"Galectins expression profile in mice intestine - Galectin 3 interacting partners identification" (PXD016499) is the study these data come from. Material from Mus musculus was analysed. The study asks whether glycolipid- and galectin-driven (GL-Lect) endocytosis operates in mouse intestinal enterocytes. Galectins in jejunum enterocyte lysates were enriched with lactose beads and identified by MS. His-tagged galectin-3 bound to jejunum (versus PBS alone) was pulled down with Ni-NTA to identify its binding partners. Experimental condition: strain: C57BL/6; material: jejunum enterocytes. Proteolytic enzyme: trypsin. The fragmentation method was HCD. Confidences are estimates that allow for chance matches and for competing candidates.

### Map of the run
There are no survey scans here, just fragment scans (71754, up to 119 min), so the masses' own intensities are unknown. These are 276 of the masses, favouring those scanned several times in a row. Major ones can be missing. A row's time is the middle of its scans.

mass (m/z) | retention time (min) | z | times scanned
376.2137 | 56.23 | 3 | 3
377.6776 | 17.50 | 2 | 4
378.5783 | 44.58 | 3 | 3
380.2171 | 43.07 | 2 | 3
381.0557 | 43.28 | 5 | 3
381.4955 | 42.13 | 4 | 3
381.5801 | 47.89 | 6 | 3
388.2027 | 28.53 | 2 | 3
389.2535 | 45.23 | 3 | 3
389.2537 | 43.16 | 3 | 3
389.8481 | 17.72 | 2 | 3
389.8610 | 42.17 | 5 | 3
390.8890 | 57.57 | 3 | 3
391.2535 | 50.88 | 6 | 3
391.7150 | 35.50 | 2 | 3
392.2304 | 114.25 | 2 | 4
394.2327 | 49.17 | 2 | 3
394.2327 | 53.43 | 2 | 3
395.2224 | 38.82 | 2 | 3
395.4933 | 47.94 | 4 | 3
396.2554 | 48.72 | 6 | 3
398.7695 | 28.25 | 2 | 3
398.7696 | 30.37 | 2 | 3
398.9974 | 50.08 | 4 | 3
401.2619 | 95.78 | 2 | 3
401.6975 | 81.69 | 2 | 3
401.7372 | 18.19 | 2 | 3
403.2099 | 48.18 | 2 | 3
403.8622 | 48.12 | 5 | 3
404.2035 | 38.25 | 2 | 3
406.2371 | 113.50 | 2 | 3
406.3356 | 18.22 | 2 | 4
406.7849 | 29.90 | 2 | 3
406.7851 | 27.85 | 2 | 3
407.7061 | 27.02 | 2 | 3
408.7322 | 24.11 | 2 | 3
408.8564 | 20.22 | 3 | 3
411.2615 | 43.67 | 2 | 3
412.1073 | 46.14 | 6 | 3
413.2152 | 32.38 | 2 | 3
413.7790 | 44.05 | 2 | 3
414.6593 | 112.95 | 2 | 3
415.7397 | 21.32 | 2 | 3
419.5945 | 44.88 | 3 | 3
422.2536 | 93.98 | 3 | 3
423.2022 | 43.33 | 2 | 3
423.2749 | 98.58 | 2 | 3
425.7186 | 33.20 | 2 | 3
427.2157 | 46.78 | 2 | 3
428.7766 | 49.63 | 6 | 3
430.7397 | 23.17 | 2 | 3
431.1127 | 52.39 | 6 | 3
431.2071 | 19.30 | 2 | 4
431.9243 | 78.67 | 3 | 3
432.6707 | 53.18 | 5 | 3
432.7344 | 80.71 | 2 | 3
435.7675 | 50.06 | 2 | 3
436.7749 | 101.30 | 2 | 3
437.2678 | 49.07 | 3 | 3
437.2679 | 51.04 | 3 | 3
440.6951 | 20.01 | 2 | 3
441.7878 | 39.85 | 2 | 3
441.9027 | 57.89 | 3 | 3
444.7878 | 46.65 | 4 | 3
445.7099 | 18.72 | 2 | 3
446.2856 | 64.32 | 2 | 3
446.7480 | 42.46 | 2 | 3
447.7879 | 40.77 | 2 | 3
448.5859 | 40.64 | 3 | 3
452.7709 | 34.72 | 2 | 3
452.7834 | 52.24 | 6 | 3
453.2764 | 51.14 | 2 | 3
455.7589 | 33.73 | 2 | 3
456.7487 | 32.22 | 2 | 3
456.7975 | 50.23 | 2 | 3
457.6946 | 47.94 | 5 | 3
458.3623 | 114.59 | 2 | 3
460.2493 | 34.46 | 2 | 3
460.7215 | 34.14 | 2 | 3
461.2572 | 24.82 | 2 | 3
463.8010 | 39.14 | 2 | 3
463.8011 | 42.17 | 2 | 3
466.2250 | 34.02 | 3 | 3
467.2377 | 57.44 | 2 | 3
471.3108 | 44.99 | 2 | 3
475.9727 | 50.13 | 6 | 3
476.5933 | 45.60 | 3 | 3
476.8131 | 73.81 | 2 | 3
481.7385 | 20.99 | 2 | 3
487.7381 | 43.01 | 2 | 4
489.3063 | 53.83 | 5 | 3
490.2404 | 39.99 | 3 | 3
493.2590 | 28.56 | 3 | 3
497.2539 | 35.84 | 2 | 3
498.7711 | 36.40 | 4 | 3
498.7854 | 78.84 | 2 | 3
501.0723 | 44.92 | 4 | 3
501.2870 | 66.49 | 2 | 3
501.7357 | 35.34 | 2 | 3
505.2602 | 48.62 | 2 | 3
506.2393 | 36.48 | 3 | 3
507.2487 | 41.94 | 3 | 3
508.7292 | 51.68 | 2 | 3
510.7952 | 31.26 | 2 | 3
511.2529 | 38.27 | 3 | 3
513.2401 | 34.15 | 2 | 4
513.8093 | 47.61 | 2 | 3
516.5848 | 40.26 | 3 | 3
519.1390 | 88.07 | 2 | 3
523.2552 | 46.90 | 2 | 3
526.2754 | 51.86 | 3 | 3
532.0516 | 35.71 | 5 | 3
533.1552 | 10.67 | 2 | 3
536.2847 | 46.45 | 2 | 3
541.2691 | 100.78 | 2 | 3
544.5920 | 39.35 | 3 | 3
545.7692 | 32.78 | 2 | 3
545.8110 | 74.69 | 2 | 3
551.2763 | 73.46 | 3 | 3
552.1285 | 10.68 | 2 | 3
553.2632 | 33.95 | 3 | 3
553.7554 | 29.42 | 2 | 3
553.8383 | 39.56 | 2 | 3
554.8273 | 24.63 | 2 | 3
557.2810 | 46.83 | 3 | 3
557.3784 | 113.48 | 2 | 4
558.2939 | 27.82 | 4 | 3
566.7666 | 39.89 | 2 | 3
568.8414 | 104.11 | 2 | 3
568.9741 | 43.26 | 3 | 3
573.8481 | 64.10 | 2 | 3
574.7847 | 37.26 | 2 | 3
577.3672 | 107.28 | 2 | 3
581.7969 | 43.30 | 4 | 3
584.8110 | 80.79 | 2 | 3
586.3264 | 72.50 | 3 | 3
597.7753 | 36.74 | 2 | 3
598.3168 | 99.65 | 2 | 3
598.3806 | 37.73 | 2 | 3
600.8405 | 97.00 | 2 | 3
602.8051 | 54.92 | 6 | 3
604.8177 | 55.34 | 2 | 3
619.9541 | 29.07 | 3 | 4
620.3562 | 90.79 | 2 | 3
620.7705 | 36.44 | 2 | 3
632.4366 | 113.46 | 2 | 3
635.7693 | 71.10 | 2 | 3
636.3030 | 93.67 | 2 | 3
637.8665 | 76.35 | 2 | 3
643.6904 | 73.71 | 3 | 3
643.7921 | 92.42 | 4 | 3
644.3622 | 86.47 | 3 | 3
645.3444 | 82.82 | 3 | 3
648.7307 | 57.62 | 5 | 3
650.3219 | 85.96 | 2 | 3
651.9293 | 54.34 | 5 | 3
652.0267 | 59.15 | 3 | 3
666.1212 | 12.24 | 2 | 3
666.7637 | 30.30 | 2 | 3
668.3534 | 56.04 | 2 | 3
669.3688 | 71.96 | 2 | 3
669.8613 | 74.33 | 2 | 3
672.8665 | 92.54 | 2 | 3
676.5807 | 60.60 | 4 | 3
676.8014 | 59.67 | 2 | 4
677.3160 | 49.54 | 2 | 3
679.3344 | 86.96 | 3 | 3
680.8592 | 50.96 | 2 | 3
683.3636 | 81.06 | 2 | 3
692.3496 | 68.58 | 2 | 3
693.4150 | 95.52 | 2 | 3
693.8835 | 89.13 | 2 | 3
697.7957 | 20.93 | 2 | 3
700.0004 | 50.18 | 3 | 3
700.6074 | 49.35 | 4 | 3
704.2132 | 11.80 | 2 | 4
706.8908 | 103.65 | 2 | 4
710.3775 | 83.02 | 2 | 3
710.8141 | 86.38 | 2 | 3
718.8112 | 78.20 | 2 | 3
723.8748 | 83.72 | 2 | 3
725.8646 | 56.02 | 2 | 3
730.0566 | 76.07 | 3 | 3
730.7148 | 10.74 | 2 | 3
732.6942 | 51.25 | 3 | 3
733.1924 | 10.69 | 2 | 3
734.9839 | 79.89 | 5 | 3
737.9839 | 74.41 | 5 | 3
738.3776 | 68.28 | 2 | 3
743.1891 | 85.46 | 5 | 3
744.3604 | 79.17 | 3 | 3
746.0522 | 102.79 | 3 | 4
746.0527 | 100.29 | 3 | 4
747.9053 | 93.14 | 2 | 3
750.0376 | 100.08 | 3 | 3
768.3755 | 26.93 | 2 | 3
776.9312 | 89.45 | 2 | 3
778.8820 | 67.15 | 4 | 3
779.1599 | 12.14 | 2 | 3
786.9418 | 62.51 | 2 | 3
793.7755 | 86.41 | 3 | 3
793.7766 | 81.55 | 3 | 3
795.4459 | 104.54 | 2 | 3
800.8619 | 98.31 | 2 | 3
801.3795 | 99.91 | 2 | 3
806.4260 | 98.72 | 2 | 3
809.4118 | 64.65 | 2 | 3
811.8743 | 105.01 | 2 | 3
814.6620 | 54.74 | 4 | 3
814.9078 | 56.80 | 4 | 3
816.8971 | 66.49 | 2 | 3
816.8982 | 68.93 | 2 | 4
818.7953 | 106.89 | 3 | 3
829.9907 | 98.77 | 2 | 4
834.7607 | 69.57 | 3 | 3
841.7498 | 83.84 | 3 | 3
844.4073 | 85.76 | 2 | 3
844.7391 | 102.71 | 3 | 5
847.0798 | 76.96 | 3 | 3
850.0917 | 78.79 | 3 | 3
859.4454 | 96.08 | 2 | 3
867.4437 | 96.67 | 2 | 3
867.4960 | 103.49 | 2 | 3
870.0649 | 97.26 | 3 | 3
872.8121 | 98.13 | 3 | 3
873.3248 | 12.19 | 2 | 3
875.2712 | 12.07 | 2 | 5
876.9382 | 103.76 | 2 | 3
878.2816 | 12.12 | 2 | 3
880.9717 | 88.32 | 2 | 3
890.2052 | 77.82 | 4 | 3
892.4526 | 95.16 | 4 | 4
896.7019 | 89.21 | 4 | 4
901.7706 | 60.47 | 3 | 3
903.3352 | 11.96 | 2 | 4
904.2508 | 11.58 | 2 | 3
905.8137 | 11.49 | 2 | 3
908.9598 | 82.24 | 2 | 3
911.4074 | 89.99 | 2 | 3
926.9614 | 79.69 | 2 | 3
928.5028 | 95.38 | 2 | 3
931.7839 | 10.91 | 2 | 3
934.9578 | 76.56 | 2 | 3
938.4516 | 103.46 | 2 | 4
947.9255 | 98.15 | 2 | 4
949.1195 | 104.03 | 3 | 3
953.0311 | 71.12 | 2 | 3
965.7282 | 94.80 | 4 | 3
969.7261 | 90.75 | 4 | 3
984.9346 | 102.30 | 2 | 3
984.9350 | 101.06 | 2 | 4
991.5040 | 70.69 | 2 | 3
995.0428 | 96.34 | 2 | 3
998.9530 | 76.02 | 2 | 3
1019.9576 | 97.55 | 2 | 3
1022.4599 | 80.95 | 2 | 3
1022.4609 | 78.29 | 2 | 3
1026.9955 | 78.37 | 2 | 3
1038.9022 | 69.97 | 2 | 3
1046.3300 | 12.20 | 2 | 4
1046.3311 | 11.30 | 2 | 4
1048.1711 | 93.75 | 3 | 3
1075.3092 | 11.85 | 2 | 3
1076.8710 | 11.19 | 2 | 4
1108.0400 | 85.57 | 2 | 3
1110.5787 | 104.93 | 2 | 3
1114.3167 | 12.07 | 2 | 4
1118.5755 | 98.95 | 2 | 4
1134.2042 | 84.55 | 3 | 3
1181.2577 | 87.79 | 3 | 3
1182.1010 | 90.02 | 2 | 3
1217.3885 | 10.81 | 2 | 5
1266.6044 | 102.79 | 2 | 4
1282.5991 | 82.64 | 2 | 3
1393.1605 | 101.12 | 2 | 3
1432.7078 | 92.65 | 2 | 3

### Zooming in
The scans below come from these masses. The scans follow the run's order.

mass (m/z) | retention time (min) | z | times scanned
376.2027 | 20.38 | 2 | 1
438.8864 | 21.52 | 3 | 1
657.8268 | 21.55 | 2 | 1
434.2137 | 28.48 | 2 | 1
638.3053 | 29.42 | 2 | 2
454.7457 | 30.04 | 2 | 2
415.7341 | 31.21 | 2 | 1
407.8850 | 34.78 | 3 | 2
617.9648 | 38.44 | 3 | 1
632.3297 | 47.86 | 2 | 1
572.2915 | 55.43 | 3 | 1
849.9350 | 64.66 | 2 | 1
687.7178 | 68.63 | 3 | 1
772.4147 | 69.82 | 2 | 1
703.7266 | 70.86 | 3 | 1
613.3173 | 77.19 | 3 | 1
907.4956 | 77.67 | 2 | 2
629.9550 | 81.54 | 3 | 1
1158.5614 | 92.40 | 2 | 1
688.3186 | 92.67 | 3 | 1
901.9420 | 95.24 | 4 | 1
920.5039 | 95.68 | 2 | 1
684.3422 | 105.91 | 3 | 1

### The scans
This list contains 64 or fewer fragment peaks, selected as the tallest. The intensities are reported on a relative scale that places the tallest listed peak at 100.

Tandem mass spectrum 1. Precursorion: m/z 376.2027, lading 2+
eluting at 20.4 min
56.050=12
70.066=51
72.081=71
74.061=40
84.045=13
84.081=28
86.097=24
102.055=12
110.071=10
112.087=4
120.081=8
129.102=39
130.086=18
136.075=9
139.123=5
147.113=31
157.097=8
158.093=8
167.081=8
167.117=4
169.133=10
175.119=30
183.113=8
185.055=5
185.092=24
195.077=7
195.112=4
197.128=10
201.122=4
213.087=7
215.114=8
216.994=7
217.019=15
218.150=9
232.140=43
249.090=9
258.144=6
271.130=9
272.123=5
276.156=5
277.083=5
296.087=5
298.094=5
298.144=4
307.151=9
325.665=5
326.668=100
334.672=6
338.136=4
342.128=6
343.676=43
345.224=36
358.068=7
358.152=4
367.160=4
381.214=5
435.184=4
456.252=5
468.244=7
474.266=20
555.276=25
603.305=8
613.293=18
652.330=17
Plausible peptides: {"VPSSYAK": "99%"}
Peak labels:
| m/z | ion |
|---|---|
| 70.066 | imm. P |
| 72.081 | imm. V |
| 84.081 | imm. K-NH3 |
| 129.102 | y1-H2O |
| 130.086 | y1-NH3 |
| 136.075 | imm. Y |
| 147.113 | y1 |
| 169.133 | a2 |
| 197.128 | b2 |
| 201.122 | y2-NH3 |
| 218.150 | y2 |
| 272.123 | int PSS |
| 326.668 | y6++ |
| 338.136 | int SSY |
| 381.214 | y3 |
| 435.184 | int PSSY |
| 468.244 | y4 |
| 555.276 | y5 |
| 652.330 | y6 |

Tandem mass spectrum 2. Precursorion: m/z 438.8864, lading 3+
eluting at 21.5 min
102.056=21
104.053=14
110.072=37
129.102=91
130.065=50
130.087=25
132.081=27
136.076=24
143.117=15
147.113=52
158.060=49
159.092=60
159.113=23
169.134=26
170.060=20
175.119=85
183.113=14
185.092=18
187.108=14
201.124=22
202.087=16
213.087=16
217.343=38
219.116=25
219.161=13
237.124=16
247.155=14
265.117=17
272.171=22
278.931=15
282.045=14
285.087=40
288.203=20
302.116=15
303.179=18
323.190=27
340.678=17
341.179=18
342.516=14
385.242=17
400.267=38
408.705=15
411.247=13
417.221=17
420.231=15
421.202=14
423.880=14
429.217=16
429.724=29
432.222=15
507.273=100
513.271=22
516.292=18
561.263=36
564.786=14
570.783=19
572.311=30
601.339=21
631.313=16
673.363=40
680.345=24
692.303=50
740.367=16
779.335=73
Plausible peptides: {"WDPDKTGDKPR": "99%"}
Peak labels:
| m/z | ion |
|---|---|
| 159.092 | imm. W |
| 175.119 | y1 |
| 272.171 | y2 |
| 302.116 | b2 |
| 341.179 | int PDK |
| 400.267 | y3 |
| 507.273 | y9++ |
| 564.786 | y10++ |
| 572.311 | y5 |
| 673.363 | y6 |

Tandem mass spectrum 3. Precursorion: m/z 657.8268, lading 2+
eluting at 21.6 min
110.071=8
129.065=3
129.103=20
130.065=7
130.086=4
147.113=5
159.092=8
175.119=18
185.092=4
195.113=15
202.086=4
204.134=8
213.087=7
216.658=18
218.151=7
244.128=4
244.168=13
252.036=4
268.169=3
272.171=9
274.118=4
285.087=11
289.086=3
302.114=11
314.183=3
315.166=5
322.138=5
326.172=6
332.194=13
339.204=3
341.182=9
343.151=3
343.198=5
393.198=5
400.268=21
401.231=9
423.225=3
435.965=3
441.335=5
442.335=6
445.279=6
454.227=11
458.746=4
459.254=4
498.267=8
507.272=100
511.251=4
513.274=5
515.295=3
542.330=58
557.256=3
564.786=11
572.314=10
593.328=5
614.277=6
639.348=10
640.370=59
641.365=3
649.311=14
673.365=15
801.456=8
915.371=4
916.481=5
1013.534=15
Same neutral mass as scan 2, in a different charge state and at about the same time. Recurring here: that scan's b2, y1, y2, y3, y5, y6, y9++ and y10++.
Plausible peptides: {"WDPDKTGDKPR": "99%"}
Peak labels:
| m/z | ion |
|---|---|
| 159.092 | imm. W |
| 175.119 | y1 |
| 185.092 | int DP-CO |
| 213.087 | int DP |
| 244.128 | int DK |
| 272.171 | y2 |
| 274.118 | a2 |
| 302.114 | b2 |
| 341.182 | int PDK |
| 400.268 | y3 |
| 401.231 | y7++ |
| 458.746 | y8++ |
| 498.267 | y4-NH3 |
| 507.272 | y9++ |
| 515.295 | y4 |
| 564.786 | y10++ |
| 572.314 | y5 |
| 614.277 | int PDKTGD |
| 649.311 | precursor-NH3++ |
| 673.365 | y6 |
| 801.456 | y7 |
| 916.481 | y8 |
| 1013.534 | y9 |

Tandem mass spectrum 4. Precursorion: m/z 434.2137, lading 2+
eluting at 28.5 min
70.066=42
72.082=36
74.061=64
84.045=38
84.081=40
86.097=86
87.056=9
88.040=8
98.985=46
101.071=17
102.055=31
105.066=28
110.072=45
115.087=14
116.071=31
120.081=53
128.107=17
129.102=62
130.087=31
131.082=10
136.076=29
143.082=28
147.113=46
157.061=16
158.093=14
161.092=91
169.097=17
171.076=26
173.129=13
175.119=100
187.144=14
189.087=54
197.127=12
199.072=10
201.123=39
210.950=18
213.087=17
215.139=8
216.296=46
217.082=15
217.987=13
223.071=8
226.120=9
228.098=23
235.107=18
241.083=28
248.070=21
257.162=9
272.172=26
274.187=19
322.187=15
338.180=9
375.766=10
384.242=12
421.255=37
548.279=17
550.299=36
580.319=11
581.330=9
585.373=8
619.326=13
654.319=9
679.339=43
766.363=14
Plausible peptides: {"TSEEFVR": "99%"}
Peak labels:
| m/z | ion |
|---|---|
| 72.082 | imm. V |
| 74.061 | a1 |
| 84.045 | imm. E-H2O |
| 102.055 | imm. E |
| 120.081 | imm. F |
| 158.093 | y1-NH3 |
| 161.092 | a2 |
| 171.076 | b2-H2O |
| 175.119 | y1 |
| 189.087 | b2 |
| 257.162 | y2-NH3 |
| 274.187 | y2 |
| 421.255 | y3 |
| 550.299 | y4 |
| 679.339 | y5 |
| 766.363 | y6 |

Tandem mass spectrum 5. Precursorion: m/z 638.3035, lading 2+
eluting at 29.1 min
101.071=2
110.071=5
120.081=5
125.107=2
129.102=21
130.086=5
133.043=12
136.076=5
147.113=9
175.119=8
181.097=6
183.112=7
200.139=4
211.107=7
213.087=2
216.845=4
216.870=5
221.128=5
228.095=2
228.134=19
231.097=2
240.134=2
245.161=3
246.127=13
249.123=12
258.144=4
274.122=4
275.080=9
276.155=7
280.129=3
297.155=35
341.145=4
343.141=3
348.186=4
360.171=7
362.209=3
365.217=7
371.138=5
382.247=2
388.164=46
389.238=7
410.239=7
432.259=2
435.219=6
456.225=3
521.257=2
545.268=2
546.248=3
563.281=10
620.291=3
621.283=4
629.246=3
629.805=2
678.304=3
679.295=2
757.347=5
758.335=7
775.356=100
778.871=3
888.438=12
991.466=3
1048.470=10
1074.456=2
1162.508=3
Plausible peptides: {"INC[Carbamidomethyl]IPDQSSNK": "99%"}
Peak labels:
| m/z | ion |
|---|---|
| 101.071 | imm. Q |
| 129.102 | y1-H2O |
| 130.086 | y1-NH3 |
| 133.043 | imm. C(cam) |
| 147.113 | y1 |
| 200.139 | a2 |
| 211.107 | b2-NH3 |
| 213.087 | int PD |
| 228.134 | b2 |
| 246.127 | int C[Carbamidomethyl]I-CO |
| 274.122 | int C[Carbamidomethyl]I |
| 275.080 | int NC[Carbamidomethyl] |
| 341.145 | int PDQ |
| 348.186 | y3 |
| 360.171 | a3 |
| 371.138 | b3-NH3 |
| 388.164 | b3 |
| 435.219 | y4 |
| 545.268 | y5-H2O |
| 546.248 | y5-NH3 |
| 563.281 | y5 |
| 678.304 | y6 |
| 757.347 | y7-H2O |
| 758.335 | y7-NH3 |
| 775.356 | y7 |
| 888.438 | y8 |
| 1048.470 | y9 |
| 1162.508 | y10 |

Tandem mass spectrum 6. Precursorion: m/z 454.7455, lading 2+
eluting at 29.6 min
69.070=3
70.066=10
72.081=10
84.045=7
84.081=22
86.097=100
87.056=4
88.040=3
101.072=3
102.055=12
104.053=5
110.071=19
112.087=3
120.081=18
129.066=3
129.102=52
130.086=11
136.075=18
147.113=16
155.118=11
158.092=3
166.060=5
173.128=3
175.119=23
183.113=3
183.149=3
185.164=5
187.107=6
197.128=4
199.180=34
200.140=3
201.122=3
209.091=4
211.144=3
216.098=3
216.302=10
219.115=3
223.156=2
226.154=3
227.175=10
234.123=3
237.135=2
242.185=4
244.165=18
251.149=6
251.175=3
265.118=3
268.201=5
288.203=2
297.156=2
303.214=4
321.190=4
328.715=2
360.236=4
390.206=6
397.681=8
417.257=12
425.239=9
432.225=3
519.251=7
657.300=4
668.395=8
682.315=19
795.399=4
Plausible peptides: {"ILYESQR": "99%"}
Peak labels:
| m/z | ion |
|---|---|
| 84.045 | imm. E-H2O |
| 86.097 | imm. L/I |
| 101.072 | imm. Q |
| 102.055 | imm. E |
| 112.087 | imm. R-NH3 |
| 136.075 | imm. Y |
| 158.092 | y1-NH3 |
| 175.119 | y1 |
| 199.180 | a2 |
| 227.175 | b2 |
| 390.206 | y3 |
| 519.251 | y4 |
| 682.315 | y5 |
| 795.399 | y6 |

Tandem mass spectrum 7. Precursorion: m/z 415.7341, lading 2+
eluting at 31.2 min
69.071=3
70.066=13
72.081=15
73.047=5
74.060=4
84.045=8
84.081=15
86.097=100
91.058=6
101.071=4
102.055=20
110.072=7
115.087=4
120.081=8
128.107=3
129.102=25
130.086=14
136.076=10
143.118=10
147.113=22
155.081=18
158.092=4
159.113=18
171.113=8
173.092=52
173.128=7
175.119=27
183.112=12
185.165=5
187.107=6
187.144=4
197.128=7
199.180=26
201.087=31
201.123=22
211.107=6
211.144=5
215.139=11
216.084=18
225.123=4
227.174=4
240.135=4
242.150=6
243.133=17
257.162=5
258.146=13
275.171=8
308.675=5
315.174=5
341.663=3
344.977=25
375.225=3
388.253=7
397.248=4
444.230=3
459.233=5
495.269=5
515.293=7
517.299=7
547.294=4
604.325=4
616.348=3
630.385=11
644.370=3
Plausible peptides: {"AELEIQK": "85%"}
Peak labels:
| m/z | ion |
|---|---|
| 84.045 | imm. E-H2O |
| 84.081 | imm. K-NH3 |
| 86.097 | imm. L/I |
| 101.071 | imm. Q |
| 102.055 | imm. E |
| 129.102 | y1-H2O |
| 130.086 | y1-NH3 |
| 147.113 | y1 |
| 173.092 | a2 |
| 201.087 | b2 |
| 257.162 | y2-H2O |
| 258.146 | y2-NH3 |
| 275.171 | y2 |
| 388.253 | y3 |
| 517.299 | y4 |
| 630.385 | y5 |

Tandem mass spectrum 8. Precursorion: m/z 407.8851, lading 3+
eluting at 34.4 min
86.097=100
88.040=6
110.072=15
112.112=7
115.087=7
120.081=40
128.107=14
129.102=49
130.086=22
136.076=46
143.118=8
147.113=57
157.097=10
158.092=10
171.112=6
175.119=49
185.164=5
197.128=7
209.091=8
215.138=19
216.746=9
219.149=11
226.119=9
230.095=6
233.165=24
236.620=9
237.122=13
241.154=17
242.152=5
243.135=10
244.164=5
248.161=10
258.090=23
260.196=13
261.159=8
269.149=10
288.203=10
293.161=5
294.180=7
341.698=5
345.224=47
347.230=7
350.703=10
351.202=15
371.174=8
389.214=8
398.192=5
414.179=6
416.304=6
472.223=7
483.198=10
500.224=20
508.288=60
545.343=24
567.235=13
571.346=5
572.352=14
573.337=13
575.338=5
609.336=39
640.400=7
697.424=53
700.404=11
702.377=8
Plausible peptides: {"NKPC[Carbamidomethyl]ITYGLR": "99%"}
Peak labels:
| m/z | ion |
|---|---|
| 86.097 | imm. L/I |
| 136.076 | imm. Y |
| 158.092 | y1-NH3 |
| 175.119 | y1 |
| 226.119 | b2-NH3 |
| 288.203 | y2 |
| 345.224 | y3 |
| 371.174 | int PC[Carbamidomethyl]I |
| 472.223 | int PC[Carbamidomethyl]IT |
| 483.198 | b4-NH3 |
| 500.224 | b4 |
| 508.288 | y4 |
| 609.336 | y5 |

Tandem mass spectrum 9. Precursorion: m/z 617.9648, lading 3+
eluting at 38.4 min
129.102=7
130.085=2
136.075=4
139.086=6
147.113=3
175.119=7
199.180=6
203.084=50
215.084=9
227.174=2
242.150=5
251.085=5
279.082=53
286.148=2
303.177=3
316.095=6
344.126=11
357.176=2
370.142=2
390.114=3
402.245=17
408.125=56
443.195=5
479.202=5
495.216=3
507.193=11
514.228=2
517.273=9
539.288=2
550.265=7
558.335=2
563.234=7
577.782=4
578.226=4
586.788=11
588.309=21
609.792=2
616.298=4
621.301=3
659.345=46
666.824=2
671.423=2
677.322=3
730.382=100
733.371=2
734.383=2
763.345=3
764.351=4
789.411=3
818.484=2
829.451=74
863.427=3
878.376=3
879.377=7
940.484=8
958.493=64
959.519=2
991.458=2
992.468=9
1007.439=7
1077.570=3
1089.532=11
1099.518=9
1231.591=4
Plausible peptides: {"APTSYTPDMVQEEQKK": "90%"}
Peak labels:
| m/z | ion |
|---|---|
| 129.102 | y1-H2O |
| 130.085 | y1-NH3 |
| 136.075 | imm. Y |
| 147.113 | y1 |
| 242.150 | a3 |
| 357.176 | b4 |
| 616.298 | y10++ |
| 666.824 | y11++ |
| 789.411 | y6 |
| 1231.591 | y10 |
Looks chimeric with: M[Oxidation]MEVAAADVQR, charge 2, m/z 618.79; its peaks: y1 175.119, b2 279.082, y2 303.177, y3 402.245, b3 408.125, b4 507.193, y4 517.273, b5 578.226, y5 588.309, y6 659.345, y7 730.382, y8 829.451, y9 958.493, y10 1089.532

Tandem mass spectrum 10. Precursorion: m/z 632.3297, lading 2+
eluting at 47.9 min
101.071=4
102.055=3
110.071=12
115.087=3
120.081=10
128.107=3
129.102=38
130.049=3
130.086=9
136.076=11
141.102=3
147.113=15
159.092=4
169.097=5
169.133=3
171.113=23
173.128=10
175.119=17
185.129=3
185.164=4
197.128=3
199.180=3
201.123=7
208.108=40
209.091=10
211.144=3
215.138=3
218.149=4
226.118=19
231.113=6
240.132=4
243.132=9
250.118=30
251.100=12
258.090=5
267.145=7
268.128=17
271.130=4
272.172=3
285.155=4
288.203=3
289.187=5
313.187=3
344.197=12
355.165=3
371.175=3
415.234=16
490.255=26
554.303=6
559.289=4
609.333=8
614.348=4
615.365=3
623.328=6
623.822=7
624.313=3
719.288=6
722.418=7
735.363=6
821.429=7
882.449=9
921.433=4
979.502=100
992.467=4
Compared with scan 8, this peptide measures about 42.01 Da heavier. The peaks in common include scan 8's y1, y2 and y5.
Plausible peptides: {"[Acetyl]-NKPC[Carbamidomethyl]ITYGLR": "90%"}
Peak labels:
| m/z | ion |
|---|---|
| 136.076 | imm. Y |
| 175.119 | y1 |
| 267.145 | b2-H2O |
| 268.128 | b2-NH3 |
| 285.155 | b2 |
| 288.203 | y2 |
| 371.175 | int PC[Carbamidomethyl]I |
| 490.255 | y8++ |
| 554.303 | y9++ |
| 609.333 | y5 |
| 623.328 | precursor-H2O++ |
| 623.822 | precursor-NH3++ |
| 722.418 | y6 |
| 882.449 | y7 |
| 979.502 | y8 |

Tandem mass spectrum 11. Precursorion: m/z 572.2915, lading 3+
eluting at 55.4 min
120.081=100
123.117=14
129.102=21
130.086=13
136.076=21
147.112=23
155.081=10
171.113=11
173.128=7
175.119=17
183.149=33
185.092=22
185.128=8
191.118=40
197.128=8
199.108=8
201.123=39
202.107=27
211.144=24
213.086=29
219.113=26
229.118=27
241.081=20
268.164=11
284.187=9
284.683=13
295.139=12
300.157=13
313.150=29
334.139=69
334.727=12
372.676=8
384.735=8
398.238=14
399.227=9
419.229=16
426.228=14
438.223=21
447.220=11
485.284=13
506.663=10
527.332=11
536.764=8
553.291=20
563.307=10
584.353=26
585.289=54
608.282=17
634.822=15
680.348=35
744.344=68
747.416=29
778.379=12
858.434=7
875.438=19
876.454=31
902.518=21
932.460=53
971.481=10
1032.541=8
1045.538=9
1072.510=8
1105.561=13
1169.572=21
Plausible peptides: {"FADIVPTNLPHM[Oxidation]TSR": "99%"}
Peak labels:
| m/z | ion |
|---|---|
| 120.081 | imm. F |
| 175.119 | y1 |
| 191.118 | a2 |
| 219.113 | b2 |
| 295.139 | int PTN-H2O |
| 300.157 | int ADI |
| 313.150 | int PTN |
| 334.139 | b3 |
| 372.676 | y6++ |
| 419.229 | a4 |
| 447.220 | b4 |
| 536.764 | y9++ |
| 553.291 | y10-CH4SO++ |
| 585.289 | y10++ |
| 634.822 | y11++ |
| 680.348 | y6-CH4SO |
| 744.344 | y6 |
| 858.434 | b8 |
| 1072.510 | y9 |
| 1169.572 | y10 |

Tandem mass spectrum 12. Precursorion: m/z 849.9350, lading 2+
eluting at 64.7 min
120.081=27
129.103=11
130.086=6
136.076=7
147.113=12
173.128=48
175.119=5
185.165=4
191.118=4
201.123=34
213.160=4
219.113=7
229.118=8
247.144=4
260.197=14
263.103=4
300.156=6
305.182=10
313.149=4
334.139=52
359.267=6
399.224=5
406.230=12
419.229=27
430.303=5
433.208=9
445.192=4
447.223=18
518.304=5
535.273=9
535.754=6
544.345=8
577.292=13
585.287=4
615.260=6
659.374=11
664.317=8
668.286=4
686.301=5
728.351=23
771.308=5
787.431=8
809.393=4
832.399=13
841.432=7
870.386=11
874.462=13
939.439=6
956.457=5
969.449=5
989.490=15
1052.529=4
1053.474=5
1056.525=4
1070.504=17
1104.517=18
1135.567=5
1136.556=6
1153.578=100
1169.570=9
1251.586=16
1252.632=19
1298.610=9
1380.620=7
Relative to scan 11, this peptide measures about 16.00 Da lighter. Shared peaks include that scan's b2, b3, b4 and y1. Shifted by that mass, divided by the ion's charge: scan 11's y6 to 728.351, y9 to 1056.525, y10 to 1153.578, y10++ to 577.292.
Plausible peptides: {"FADIVPTNLPHMTSR": "99%"}
Peak labels:
| m/z | ion |
|---|---|
| 120.081 | imm. F |
| 175.119 | y1 |
| 191.118 | a2 |
| 219.113 | b2 |
| 300.156 | int ADI |
| 313.149 | int PTN |
| 334.139 | b3 |
| 399.224 | int ADIV |
| 419.229 | a4 |
| 447.223 | b4 |
| 577.292 | y10++ |
| 728.351 | y6 |
| 841.432 | y7 |
| 1056.525 | y9 |
| 1135.567 | y10-H2O |
| 1136.556 | y10-NH3 |
| 1153.578 | y10 |
Looks chimeric with: SIVNNGHSFNVEFDDSQDNAVLK, charge 3, m/z 850.40; its peaks: y1 147.113, b2 201.123, y2 260.197, y3 359.267, y4 430.303, y5 544.345, y6 659.374, y7 787.431, b8 809.393, y8 874.462, b9 956.457, y9 989.490, b10 1070.504, y10 1104.517, b11 1169.570, y11 1251.586, b12 1298.610, y12 1380.620

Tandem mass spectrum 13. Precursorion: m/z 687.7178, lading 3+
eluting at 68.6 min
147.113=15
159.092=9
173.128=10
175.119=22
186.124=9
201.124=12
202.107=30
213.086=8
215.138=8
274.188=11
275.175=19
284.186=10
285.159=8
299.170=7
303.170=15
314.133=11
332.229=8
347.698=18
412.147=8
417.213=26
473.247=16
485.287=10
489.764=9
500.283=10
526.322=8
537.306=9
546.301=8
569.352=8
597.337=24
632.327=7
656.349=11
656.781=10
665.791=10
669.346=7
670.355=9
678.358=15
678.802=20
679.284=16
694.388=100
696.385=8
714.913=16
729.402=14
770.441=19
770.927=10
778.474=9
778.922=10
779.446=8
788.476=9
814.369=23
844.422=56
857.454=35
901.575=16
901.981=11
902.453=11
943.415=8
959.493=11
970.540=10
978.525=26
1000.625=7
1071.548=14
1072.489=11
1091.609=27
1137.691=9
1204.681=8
Plausible peptides: {"DPTPSKPVVGIIYPPPEVR": "99%"}
Peak labels:
| m/z | ion |
|---|---|
| 175.119 | y1 |
| 213.086 | b2 |
| 274.188 | y2 |
| 299.170 | y5++ |
| 314.133 | b3 |
| 347.698 | y6++ |
| 489.764 | b10++ |
| 500.283 | y4 |
| 537.306 | b11-H2O++ |
| 546.301 | b11++ |
| 597.337 | y5 |
| 694.388 | y6 |
| 857.454 | y7 |
| 970.540 | y8 |
| 978.525 | b10 |
| 1091.609 | b11 |
| 1204.681 | b12 |

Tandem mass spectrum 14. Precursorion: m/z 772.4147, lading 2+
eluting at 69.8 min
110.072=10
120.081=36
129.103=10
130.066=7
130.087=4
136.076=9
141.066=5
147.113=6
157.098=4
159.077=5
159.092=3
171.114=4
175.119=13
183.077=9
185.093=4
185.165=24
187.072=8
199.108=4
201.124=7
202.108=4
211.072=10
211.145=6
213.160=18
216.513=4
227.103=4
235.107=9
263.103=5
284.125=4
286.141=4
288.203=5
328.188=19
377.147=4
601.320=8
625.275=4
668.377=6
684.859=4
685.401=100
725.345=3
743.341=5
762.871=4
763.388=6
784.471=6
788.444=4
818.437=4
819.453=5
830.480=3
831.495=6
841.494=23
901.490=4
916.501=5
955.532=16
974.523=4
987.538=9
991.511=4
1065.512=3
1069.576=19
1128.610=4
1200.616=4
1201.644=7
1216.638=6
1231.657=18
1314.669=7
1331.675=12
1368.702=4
Plausible peptides: {"VLDFNNGVPNSVLR": "99%"}
Peak labels:
| m/z | ion |
|---|---|
| 120.081 | imm. F |
| 129.103 | int GV-CO |
| 157.098 | int GV |
| 175.119 | y1 |
| 185.165 | a2 |
| 213.160 | b2 |
| 235.107 | int DF-CO |
| 263.103 | int DF |
| 288.203 | y2 |
| 328.188 | b3 |
| 377.147 | int DFN |
| 668.377 | y6-NH3 |
| 685.401 | y6 |
| 743.341 | b7-NH3 |
| 784.471 | y7 |
| 841.494 | y8 |
| 955.532 | y9 |
| 1069.576 | y10 |
| 1216.638 | y11 |
| 1331.675 | y12 |

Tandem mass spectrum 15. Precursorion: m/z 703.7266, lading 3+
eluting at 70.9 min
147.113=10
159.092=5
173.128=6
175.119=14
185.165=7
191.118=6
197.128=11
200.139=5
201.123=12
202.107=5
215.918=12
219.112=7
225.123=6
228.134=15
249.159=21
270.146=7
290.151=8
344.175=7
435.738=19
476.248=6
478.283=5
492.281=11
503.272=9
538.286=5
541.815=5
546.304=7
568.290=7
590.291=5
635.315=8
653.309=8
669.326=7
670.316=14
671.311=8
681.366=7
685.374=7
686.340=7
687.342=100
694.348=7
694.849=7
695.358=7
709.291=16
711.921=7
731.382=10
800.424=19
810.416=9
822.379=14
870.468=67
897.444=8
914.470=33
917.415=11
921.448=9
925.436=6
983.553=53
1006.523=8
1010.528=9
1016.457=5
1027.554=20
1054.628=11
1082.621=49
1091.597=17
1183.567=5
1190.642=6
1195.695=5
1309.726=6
Plausible peptides: {"LIRDGSIDLVINLPNNNTK": "99%"}
Peak labels:
| m/z | ion |
|---|---|
| 147.113 | y1 |
| 173.128 | int SI-CO |
| 200.139 | int IN-CO |
| 201.123 | int SI |
| 228.134 | int IN |
| 344.175 | y6++ |
| 435.738 | b8++ |
| 476.248 | y4 |
| 492.281 | b9++ |
| 541.815 | b10++ |
| 590.291 | y5 |
| 669.326 | y6-H2O |
| 670.316 | y6-NH3 |
| 687.342 | y6 |
| 711.921 | b13++ |
| 800.424 | y7 |
| 870.468 | b8 |
| 897.444 | y8-NH3 |
| 914.470 | y8 |
| 983.553 | b9 |
| 1010.528 | y9-NH3 |
| 1027.554 | y9 |
| 1054.628 | a10 |
| 1082.621 | b10 |
| 1195.695 | b11 |

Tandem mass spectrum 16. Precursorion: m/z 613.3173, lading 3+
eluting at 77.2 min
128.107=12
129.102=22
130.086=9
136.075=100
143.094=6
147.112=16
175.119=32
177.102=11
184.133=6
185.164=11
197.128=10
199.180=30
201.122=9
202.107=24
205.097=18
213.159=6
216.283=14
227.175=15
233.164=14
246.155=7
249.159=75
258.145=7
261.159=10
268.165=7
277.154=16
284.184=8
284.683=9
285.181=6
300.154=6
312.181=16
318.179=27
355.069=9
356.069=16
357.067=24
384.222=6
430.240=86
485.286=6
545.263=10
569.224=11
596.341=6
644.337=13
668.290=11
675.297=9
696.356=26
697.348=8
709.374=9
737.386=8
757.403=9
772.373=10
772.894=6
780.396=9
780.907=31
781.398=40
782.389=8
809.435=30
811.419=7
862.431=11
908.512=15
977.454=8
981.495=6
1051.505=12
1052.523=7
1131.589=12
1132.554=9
Plausible peptides: {"LYSGPGIVGNVLVDPSAR, carrying an aluminium ion in place of three protons (+23.958 Da) at an undetermined site": "40%"}
Peak labels:
| m/z | ion |
|---|---|
| 136.075 | imm. Y |
| 175.119 | y1 |
| 185.164 | int IV-CO |
| 213.159 | int IV |
| 246.155 | y2 |
| 249.159 | a2 |
| 268.165 | int PGI |
| 277.154 | b2 |
| 384.222 | int IVGN |
| 430.240 | y4 |
| 569.224 | y5 |
| 668.290 | y6 |
| 709.374 | y14++ |
| 781.398 | y16++ |
| 862.431 | y8-H2O |
| 977.454 | y9-NH3 |
| 1051.505 | y10 |

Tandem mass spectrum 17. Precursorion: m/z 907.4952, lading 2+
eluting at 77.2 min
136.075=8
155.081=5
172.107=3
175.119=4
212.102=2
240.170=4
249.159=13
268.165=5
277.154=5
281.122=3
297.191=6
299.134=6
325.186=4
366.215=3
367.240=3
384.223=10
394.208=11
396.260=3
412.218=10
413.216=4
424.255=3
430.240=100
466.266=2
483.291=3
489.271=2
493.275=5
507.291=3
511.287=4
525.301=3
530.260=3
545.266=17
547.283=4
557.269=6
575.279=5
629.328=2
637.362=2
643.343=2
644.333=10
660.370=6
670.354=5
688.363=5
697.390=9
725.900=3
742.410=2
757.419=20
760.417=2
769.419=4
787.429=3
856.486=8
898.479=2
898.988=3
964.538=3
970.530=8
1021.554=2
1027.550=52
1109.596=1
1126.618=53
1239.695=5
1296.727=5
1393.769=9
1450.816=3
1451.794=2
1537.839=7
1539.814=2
Plausible peptides: {"LYSGPGIVGNVLVDPSAR": "99%"}
Peak labels:
| m/z | ion |
|---|---|
| 136.075 | imm. Y |
| 155.081 | int GP |
| 175.119 | y1 |
| 212.102 | int GPG |
| 249.159 | a2 |
| 268.165 | int PGI |
| 277.154 | b2 |
| 299.134 | int SGPG |
| 325.186 | int GPGI |
| 384.223 | int IVGN |
| 413.216 | y4-NH3 |
| 424.255 | int PGIVG |
| 430.240 | y4 |
| 545.266 | y5 |
| 547.283 | a6 |
| 557.269 | b6-H2O |
| 575.279 | b6 |
| 644.333 | y6 |
| 660.370 | a7 |
| 670.354 | b7-H2O |
| 688.363 | b7 |
| 697.390 | y14++ |
| 725.900 | y15++ |
| 757.419 | y7 |
| 760.417 | y16-H2O++ |
| 769.419 | y16++ |
| 787.429 | b8 |
| 856.486 | y8 |
| 898.479 | precursor-H2O++ |
| 898.988 | precursor-NH3++ |
| 970.530 | y9 |
| 1027.550 | y10 |
| 1109.596 | y11-NH3 |
| 1126.618 | y11 |
| 1239.695 | y12 |
| 1296.727 | y13 |
| 1393.769 | y14 |
| 1537.839 | y16 |

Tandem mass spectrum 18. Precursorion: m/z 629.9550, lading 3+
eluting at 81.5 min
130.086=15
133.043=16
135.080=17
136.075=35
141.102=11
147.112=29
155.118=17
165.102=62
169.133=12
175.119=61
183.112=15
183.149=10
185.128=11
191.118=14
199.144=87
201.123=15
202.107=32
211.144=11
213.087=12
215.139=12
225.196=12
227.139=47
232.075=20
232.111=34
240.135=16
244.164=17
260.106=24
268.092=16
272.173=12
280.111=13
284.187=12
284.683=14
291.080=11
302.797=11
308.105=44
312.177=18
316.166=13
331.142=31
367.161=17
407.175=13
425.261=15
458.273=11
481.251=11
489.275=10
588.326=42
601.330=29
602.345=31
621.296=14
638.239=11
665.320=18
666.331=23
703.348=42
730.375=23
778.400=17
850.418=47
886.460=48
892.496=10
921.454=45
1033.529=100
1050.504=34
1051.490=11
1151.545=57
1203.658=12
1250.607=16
Plausible peptides: {"FC[Carbamidomethyl]VAC[Carbamidomethyl]VTEAFDYLHR": "99%"}
Peak labels:
| m/z | ion |
|---|---|
| 133.043 | imm. C(cam) |
| 136.075 | imm. Y |
| 175.119 | y1 |
| 280.111 | a2 |
| 308.105 | b2 |
| 312.177 | y2 |
| 331.142 | int C[Carbamidomethyl]VA |
| 407.175 | b3 |
| 425.261 | y3 |
| 588.326 | y4 |
| 638.239 | b5 |
| 703.348 | y5 |
| 850.418 | y6 |
| 921.454 | y7 |
| 1050.504 | y8 |
| 1151.545 | y9 |
| 1250.607 | y10 |

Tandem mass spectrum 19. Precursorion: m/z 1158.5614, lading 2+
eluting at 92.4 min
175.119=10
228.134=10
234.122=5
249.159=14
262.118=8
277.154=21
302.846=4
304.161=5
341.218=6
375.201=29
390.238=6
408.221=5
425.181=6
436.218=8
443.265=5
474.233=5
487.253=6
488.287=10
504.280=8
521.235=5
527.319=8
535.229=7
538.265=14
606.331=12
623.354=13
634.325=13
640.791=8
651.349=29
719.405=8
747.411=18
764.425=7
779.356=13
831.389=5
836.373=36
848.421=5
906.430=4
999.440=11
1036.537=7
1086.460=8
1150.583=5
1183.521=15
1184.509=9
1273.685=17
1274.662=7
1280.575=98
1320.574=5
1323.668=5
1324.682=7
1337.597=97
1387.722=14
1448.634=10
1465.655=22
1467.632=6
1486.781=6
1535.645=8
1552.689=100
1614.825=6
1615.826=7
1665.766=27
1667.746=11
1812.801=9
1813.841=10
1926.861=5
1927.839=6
Plausible peptides: {"YLLNFISQGPPSYGPFC[Carbamidomethyl]AER": "99%"}
Peak labels:
| m/z | ion |
|---|---|
| 175.119 | y1 |
| 228.134 | int LN |
| 234.122 | int NF-CO |
| 249.159 | a2 |
| 262.118 | int NF |
| 277.154 | b2 |
| 304.161 | y2 |
| 341.218 | int LLN |
| 375.201 | y3 |
| 390.238 | b3 |
| 487.253 | b4-NH3 |
| 488.287 | int LLNF |
| 504.280 | b4 |
| 535.229 | y4 |
| 623.354 | a5 |
| 634.325 | b5-NH3 |
| 640.791 | y11++ |
| 651.349 | b5 |
| 747.411 | b6-NH3 |
| 764.425 | b6 |
| 779.356 | y6 |
| 836.373 | y7 |
| 999.440 | y8 |
| 1036.537 | b9 |
| 1086.460 | y9 |
| 1183.521 | y10 |
| 1280.575 | y11 |
| 1320.574 | y12-NH3 |
| 1337.597 | y12 |
| 1448.634 | y13-NH3 |
| 1465.655 | y13 |
| 1535.645 | y14-NH3 |
| 1552.689 | y14 |
| 1665.766 | y15 |
| 1926.861 | y17 |

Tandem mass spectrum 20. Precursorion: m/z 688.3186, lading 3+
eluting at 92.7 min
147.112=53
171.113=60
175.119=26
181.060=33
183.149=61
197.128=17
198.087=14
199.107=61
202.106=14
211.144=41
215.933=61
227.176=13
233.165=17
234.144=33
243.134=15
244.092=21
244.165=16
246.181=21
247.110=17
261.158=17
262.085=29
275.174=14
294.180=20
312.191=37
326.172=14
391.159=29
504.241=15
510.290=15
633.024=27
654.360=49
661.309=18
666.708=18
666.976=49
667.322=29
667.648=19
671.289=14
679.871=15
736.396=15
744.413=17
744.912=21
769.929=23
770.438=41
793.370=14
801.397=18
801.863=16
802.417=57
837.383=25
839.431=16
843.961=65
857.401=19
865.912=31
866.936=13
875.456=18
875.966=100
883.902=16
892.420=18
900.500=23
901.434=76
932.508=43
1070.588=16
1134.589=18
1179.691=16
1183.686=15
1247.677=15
Plausible peptides: unidentified

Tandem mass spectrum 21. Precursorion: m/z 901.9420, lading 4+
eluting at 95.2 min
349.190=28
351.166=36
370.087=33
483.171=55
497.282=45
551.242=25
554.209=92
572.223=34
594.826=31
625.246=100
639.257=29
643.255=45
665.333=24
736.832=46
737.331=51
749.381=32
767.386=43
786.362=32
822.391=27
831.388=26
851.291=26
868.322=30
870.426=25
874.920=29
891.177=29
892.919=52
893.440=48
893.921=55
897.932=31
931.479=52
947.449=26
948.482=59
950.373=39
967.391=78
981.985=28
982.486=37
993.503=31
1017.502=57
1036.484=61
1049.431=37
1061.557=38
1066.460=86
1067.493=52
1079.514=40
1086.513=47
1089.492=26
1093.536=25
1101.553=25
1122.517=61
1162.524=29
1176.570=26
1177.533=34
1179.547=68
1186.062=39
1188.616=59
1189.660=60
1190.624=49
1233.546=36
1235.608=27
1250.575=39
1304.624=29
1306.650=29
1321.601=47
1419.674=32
Plausible peptides: unassigned

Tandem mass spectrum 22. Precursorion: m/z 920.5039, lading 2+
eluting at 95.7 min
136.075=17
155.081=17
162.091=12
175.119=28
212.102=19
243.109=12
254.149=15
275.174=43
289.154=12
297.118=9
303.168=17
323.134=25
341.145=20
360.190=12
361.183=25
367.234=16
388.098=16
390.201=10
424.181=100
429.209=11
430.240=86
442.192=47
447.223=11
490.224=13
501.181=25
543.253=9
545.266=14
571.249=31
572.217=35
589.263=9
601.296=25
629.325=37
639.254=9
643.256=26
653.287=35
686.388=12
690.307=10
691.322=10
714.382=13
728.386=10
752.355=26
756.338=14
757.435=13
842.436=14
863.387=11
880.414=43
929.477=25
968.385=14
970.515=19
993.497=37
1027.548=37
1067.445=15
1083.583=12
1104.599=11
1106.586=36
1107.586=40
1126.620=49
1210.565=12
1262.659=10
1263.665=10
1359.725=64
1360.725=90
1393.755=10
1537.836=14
Compared with scan 17, this peptide measures about 26.02 Da heavier. The peaks in common include that scan's y1, y4, y5, y10, y11 and y16. Shifted by that mass: that scan's b2 to 303.168, b6 to 601.296, b7 to 714.382.
Plausible peptides: {"[Delta:H(2)C(2)]-LYSGPGIVGNVLVDPSAR": "85%"}
Peak labels:
| m/z | ion |
|---|---|
| 136.075 | imm. Y |
| 175.119 | y1 |
| 212.102 | int GPG |
| 275.174 | a2 |
| 303.168 | b2 |
| 367.234 | int PGIV |
| 390.201 | b3 |
| 429.209 | b4-H2O |
| 430.240 | y4 |
| 447.223 | b4 |
| 545.266 | y5 |
| 601.296 | b6 |
| 686.388 | a7 |
| 714.382 | b7 |
| 842.436 | y17-NH3++ |
| 1027.548 | y10 |
| 1083.583 | b11 |
| 1126.620 | y11 |
| 1537.836 | y16 |

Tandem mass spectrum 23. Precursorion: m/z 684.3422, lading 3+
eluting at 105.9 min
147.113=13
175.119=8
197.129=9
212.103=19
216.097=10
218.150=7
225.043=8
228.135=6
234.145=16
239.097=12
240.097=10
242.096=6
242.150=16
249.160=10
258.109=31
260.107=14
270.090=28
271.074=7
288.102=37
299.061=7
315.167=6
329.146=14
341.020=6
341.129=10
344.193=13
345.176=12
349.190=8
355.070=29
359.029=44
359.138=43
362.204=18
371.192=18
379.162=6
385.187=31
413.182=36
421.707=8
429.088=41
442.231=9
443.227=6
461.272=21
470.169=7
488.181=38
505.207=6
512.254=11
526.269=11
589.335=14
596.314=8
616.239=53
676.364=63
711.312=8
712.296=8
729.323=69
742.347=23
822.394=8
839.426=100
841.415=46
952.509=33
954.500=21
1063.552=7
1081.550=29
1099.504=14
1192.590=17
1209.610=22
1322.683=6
Plausible peptides: {"[Acetyl]-NMAEQIIQEIYSQVQSK": "85%"}
Peak labels:
| m/z | ion |
|---|---|
| 147.113 | y1 |
| 216.097 | int SQ |
| 228.135 | int QV |
| 234.145 | y2 |
| 240.097 | int EQ-H2O |
| 242.150 | int QI |
| 258.109 | int EQ |
| 260.107 | a2 |
| 270.090 | b2-H2O |
| 271.074 | b2-NH3 |
| 288.102 | b2 |
| 315.167 | int SQV |
| 329.146 | int AEQ |
| 341.129 | b3-H2O |
| 344.193 | y3-H2O |
| 345.176 | y3-NH3 |
| 359.138 | b3 |
| 362.204 | y3 |
| 371.192 | int EQI |
| 379.162 | int YSQ |
| 442.231 | int AEQI |
| 443.227 | int SQVQ |
| 461.272 | y4 |
| 470.169 | b4-H2O |
| 488.181 | b4 |
| 589.335 | y5 |
| 616.239 | b5 |
| 676.364 | y6 |
| 711.312 | b6-H2O |
| 712.296 | b6-NH3 |
| 729.323 | b6 |
| 822.394 | y7-NH3 |
| 839.426 | y7 |
| 952.509 | y8 |
| 1081.550 | y9 |
| 1099.504 | b9 |
| 1192.590 | y10-NH3 |
| 1209.610 | y10 |
| 1322.683 | y11 |

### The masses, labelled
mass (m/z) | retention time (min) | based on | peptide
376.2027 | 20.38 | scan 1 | VPSSYAK
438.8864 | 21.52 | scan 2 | WDPDKTGDKPR
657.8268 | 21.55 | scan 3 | WDPDKTGDKPR
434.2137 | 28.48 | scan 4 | TSEEFVR
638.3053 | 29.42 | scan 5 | INC[Carbamidomethyl]IPDQSSNK
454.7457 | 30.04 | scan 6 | ILYESQR
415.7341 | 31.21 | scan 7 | AELEIQK
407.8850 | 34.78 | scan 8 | NKPC[Carbamidomethyl]ITYGLR
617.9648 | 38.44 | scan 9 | APTSYTPDMVQEEQKK
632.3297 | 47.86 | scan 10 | [Acetyl]-NKPC[Carbamidomethyl]ITYGLR
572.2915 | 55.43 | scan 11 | FADIVPTNLPHM[Oxidation]TSR
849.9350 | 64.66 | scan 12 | FADIVPTNLPHMTSR
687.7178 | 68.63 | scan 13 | DPTPSKPVVGIIYPPPEVR
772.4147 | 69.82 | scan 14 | VLDFNNGVPNSVLR
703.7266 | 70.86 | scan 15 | LIRDGSIDLVINLPNNNTK
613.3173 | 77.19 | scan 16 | LYSGPGIVGNVLVDPSAR plus an aluminium ion in place of three protons (+23.958 Da), site not determined (only a guess)
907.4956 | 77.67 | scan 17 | LYSGPGIVGNVLVDPSAR
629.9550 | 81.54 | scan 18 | FC[Carbamidomethyl]VAC[Carbamidomethyl]VTEAFDYLHR
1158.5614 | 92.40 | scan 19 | YLLNFISQGPPSYGPFC[Carbamidomethyl]AER
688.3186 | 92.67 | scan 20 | unlabelled
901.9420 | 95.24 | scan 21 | unlabelled
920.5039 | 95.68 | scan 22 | [Delta:H(2)C(2)]-LYSGPGIVGNVLVDPSAR
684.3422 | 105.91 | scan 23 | [Acetyl]-NMAEQIIQEIYSQVQSK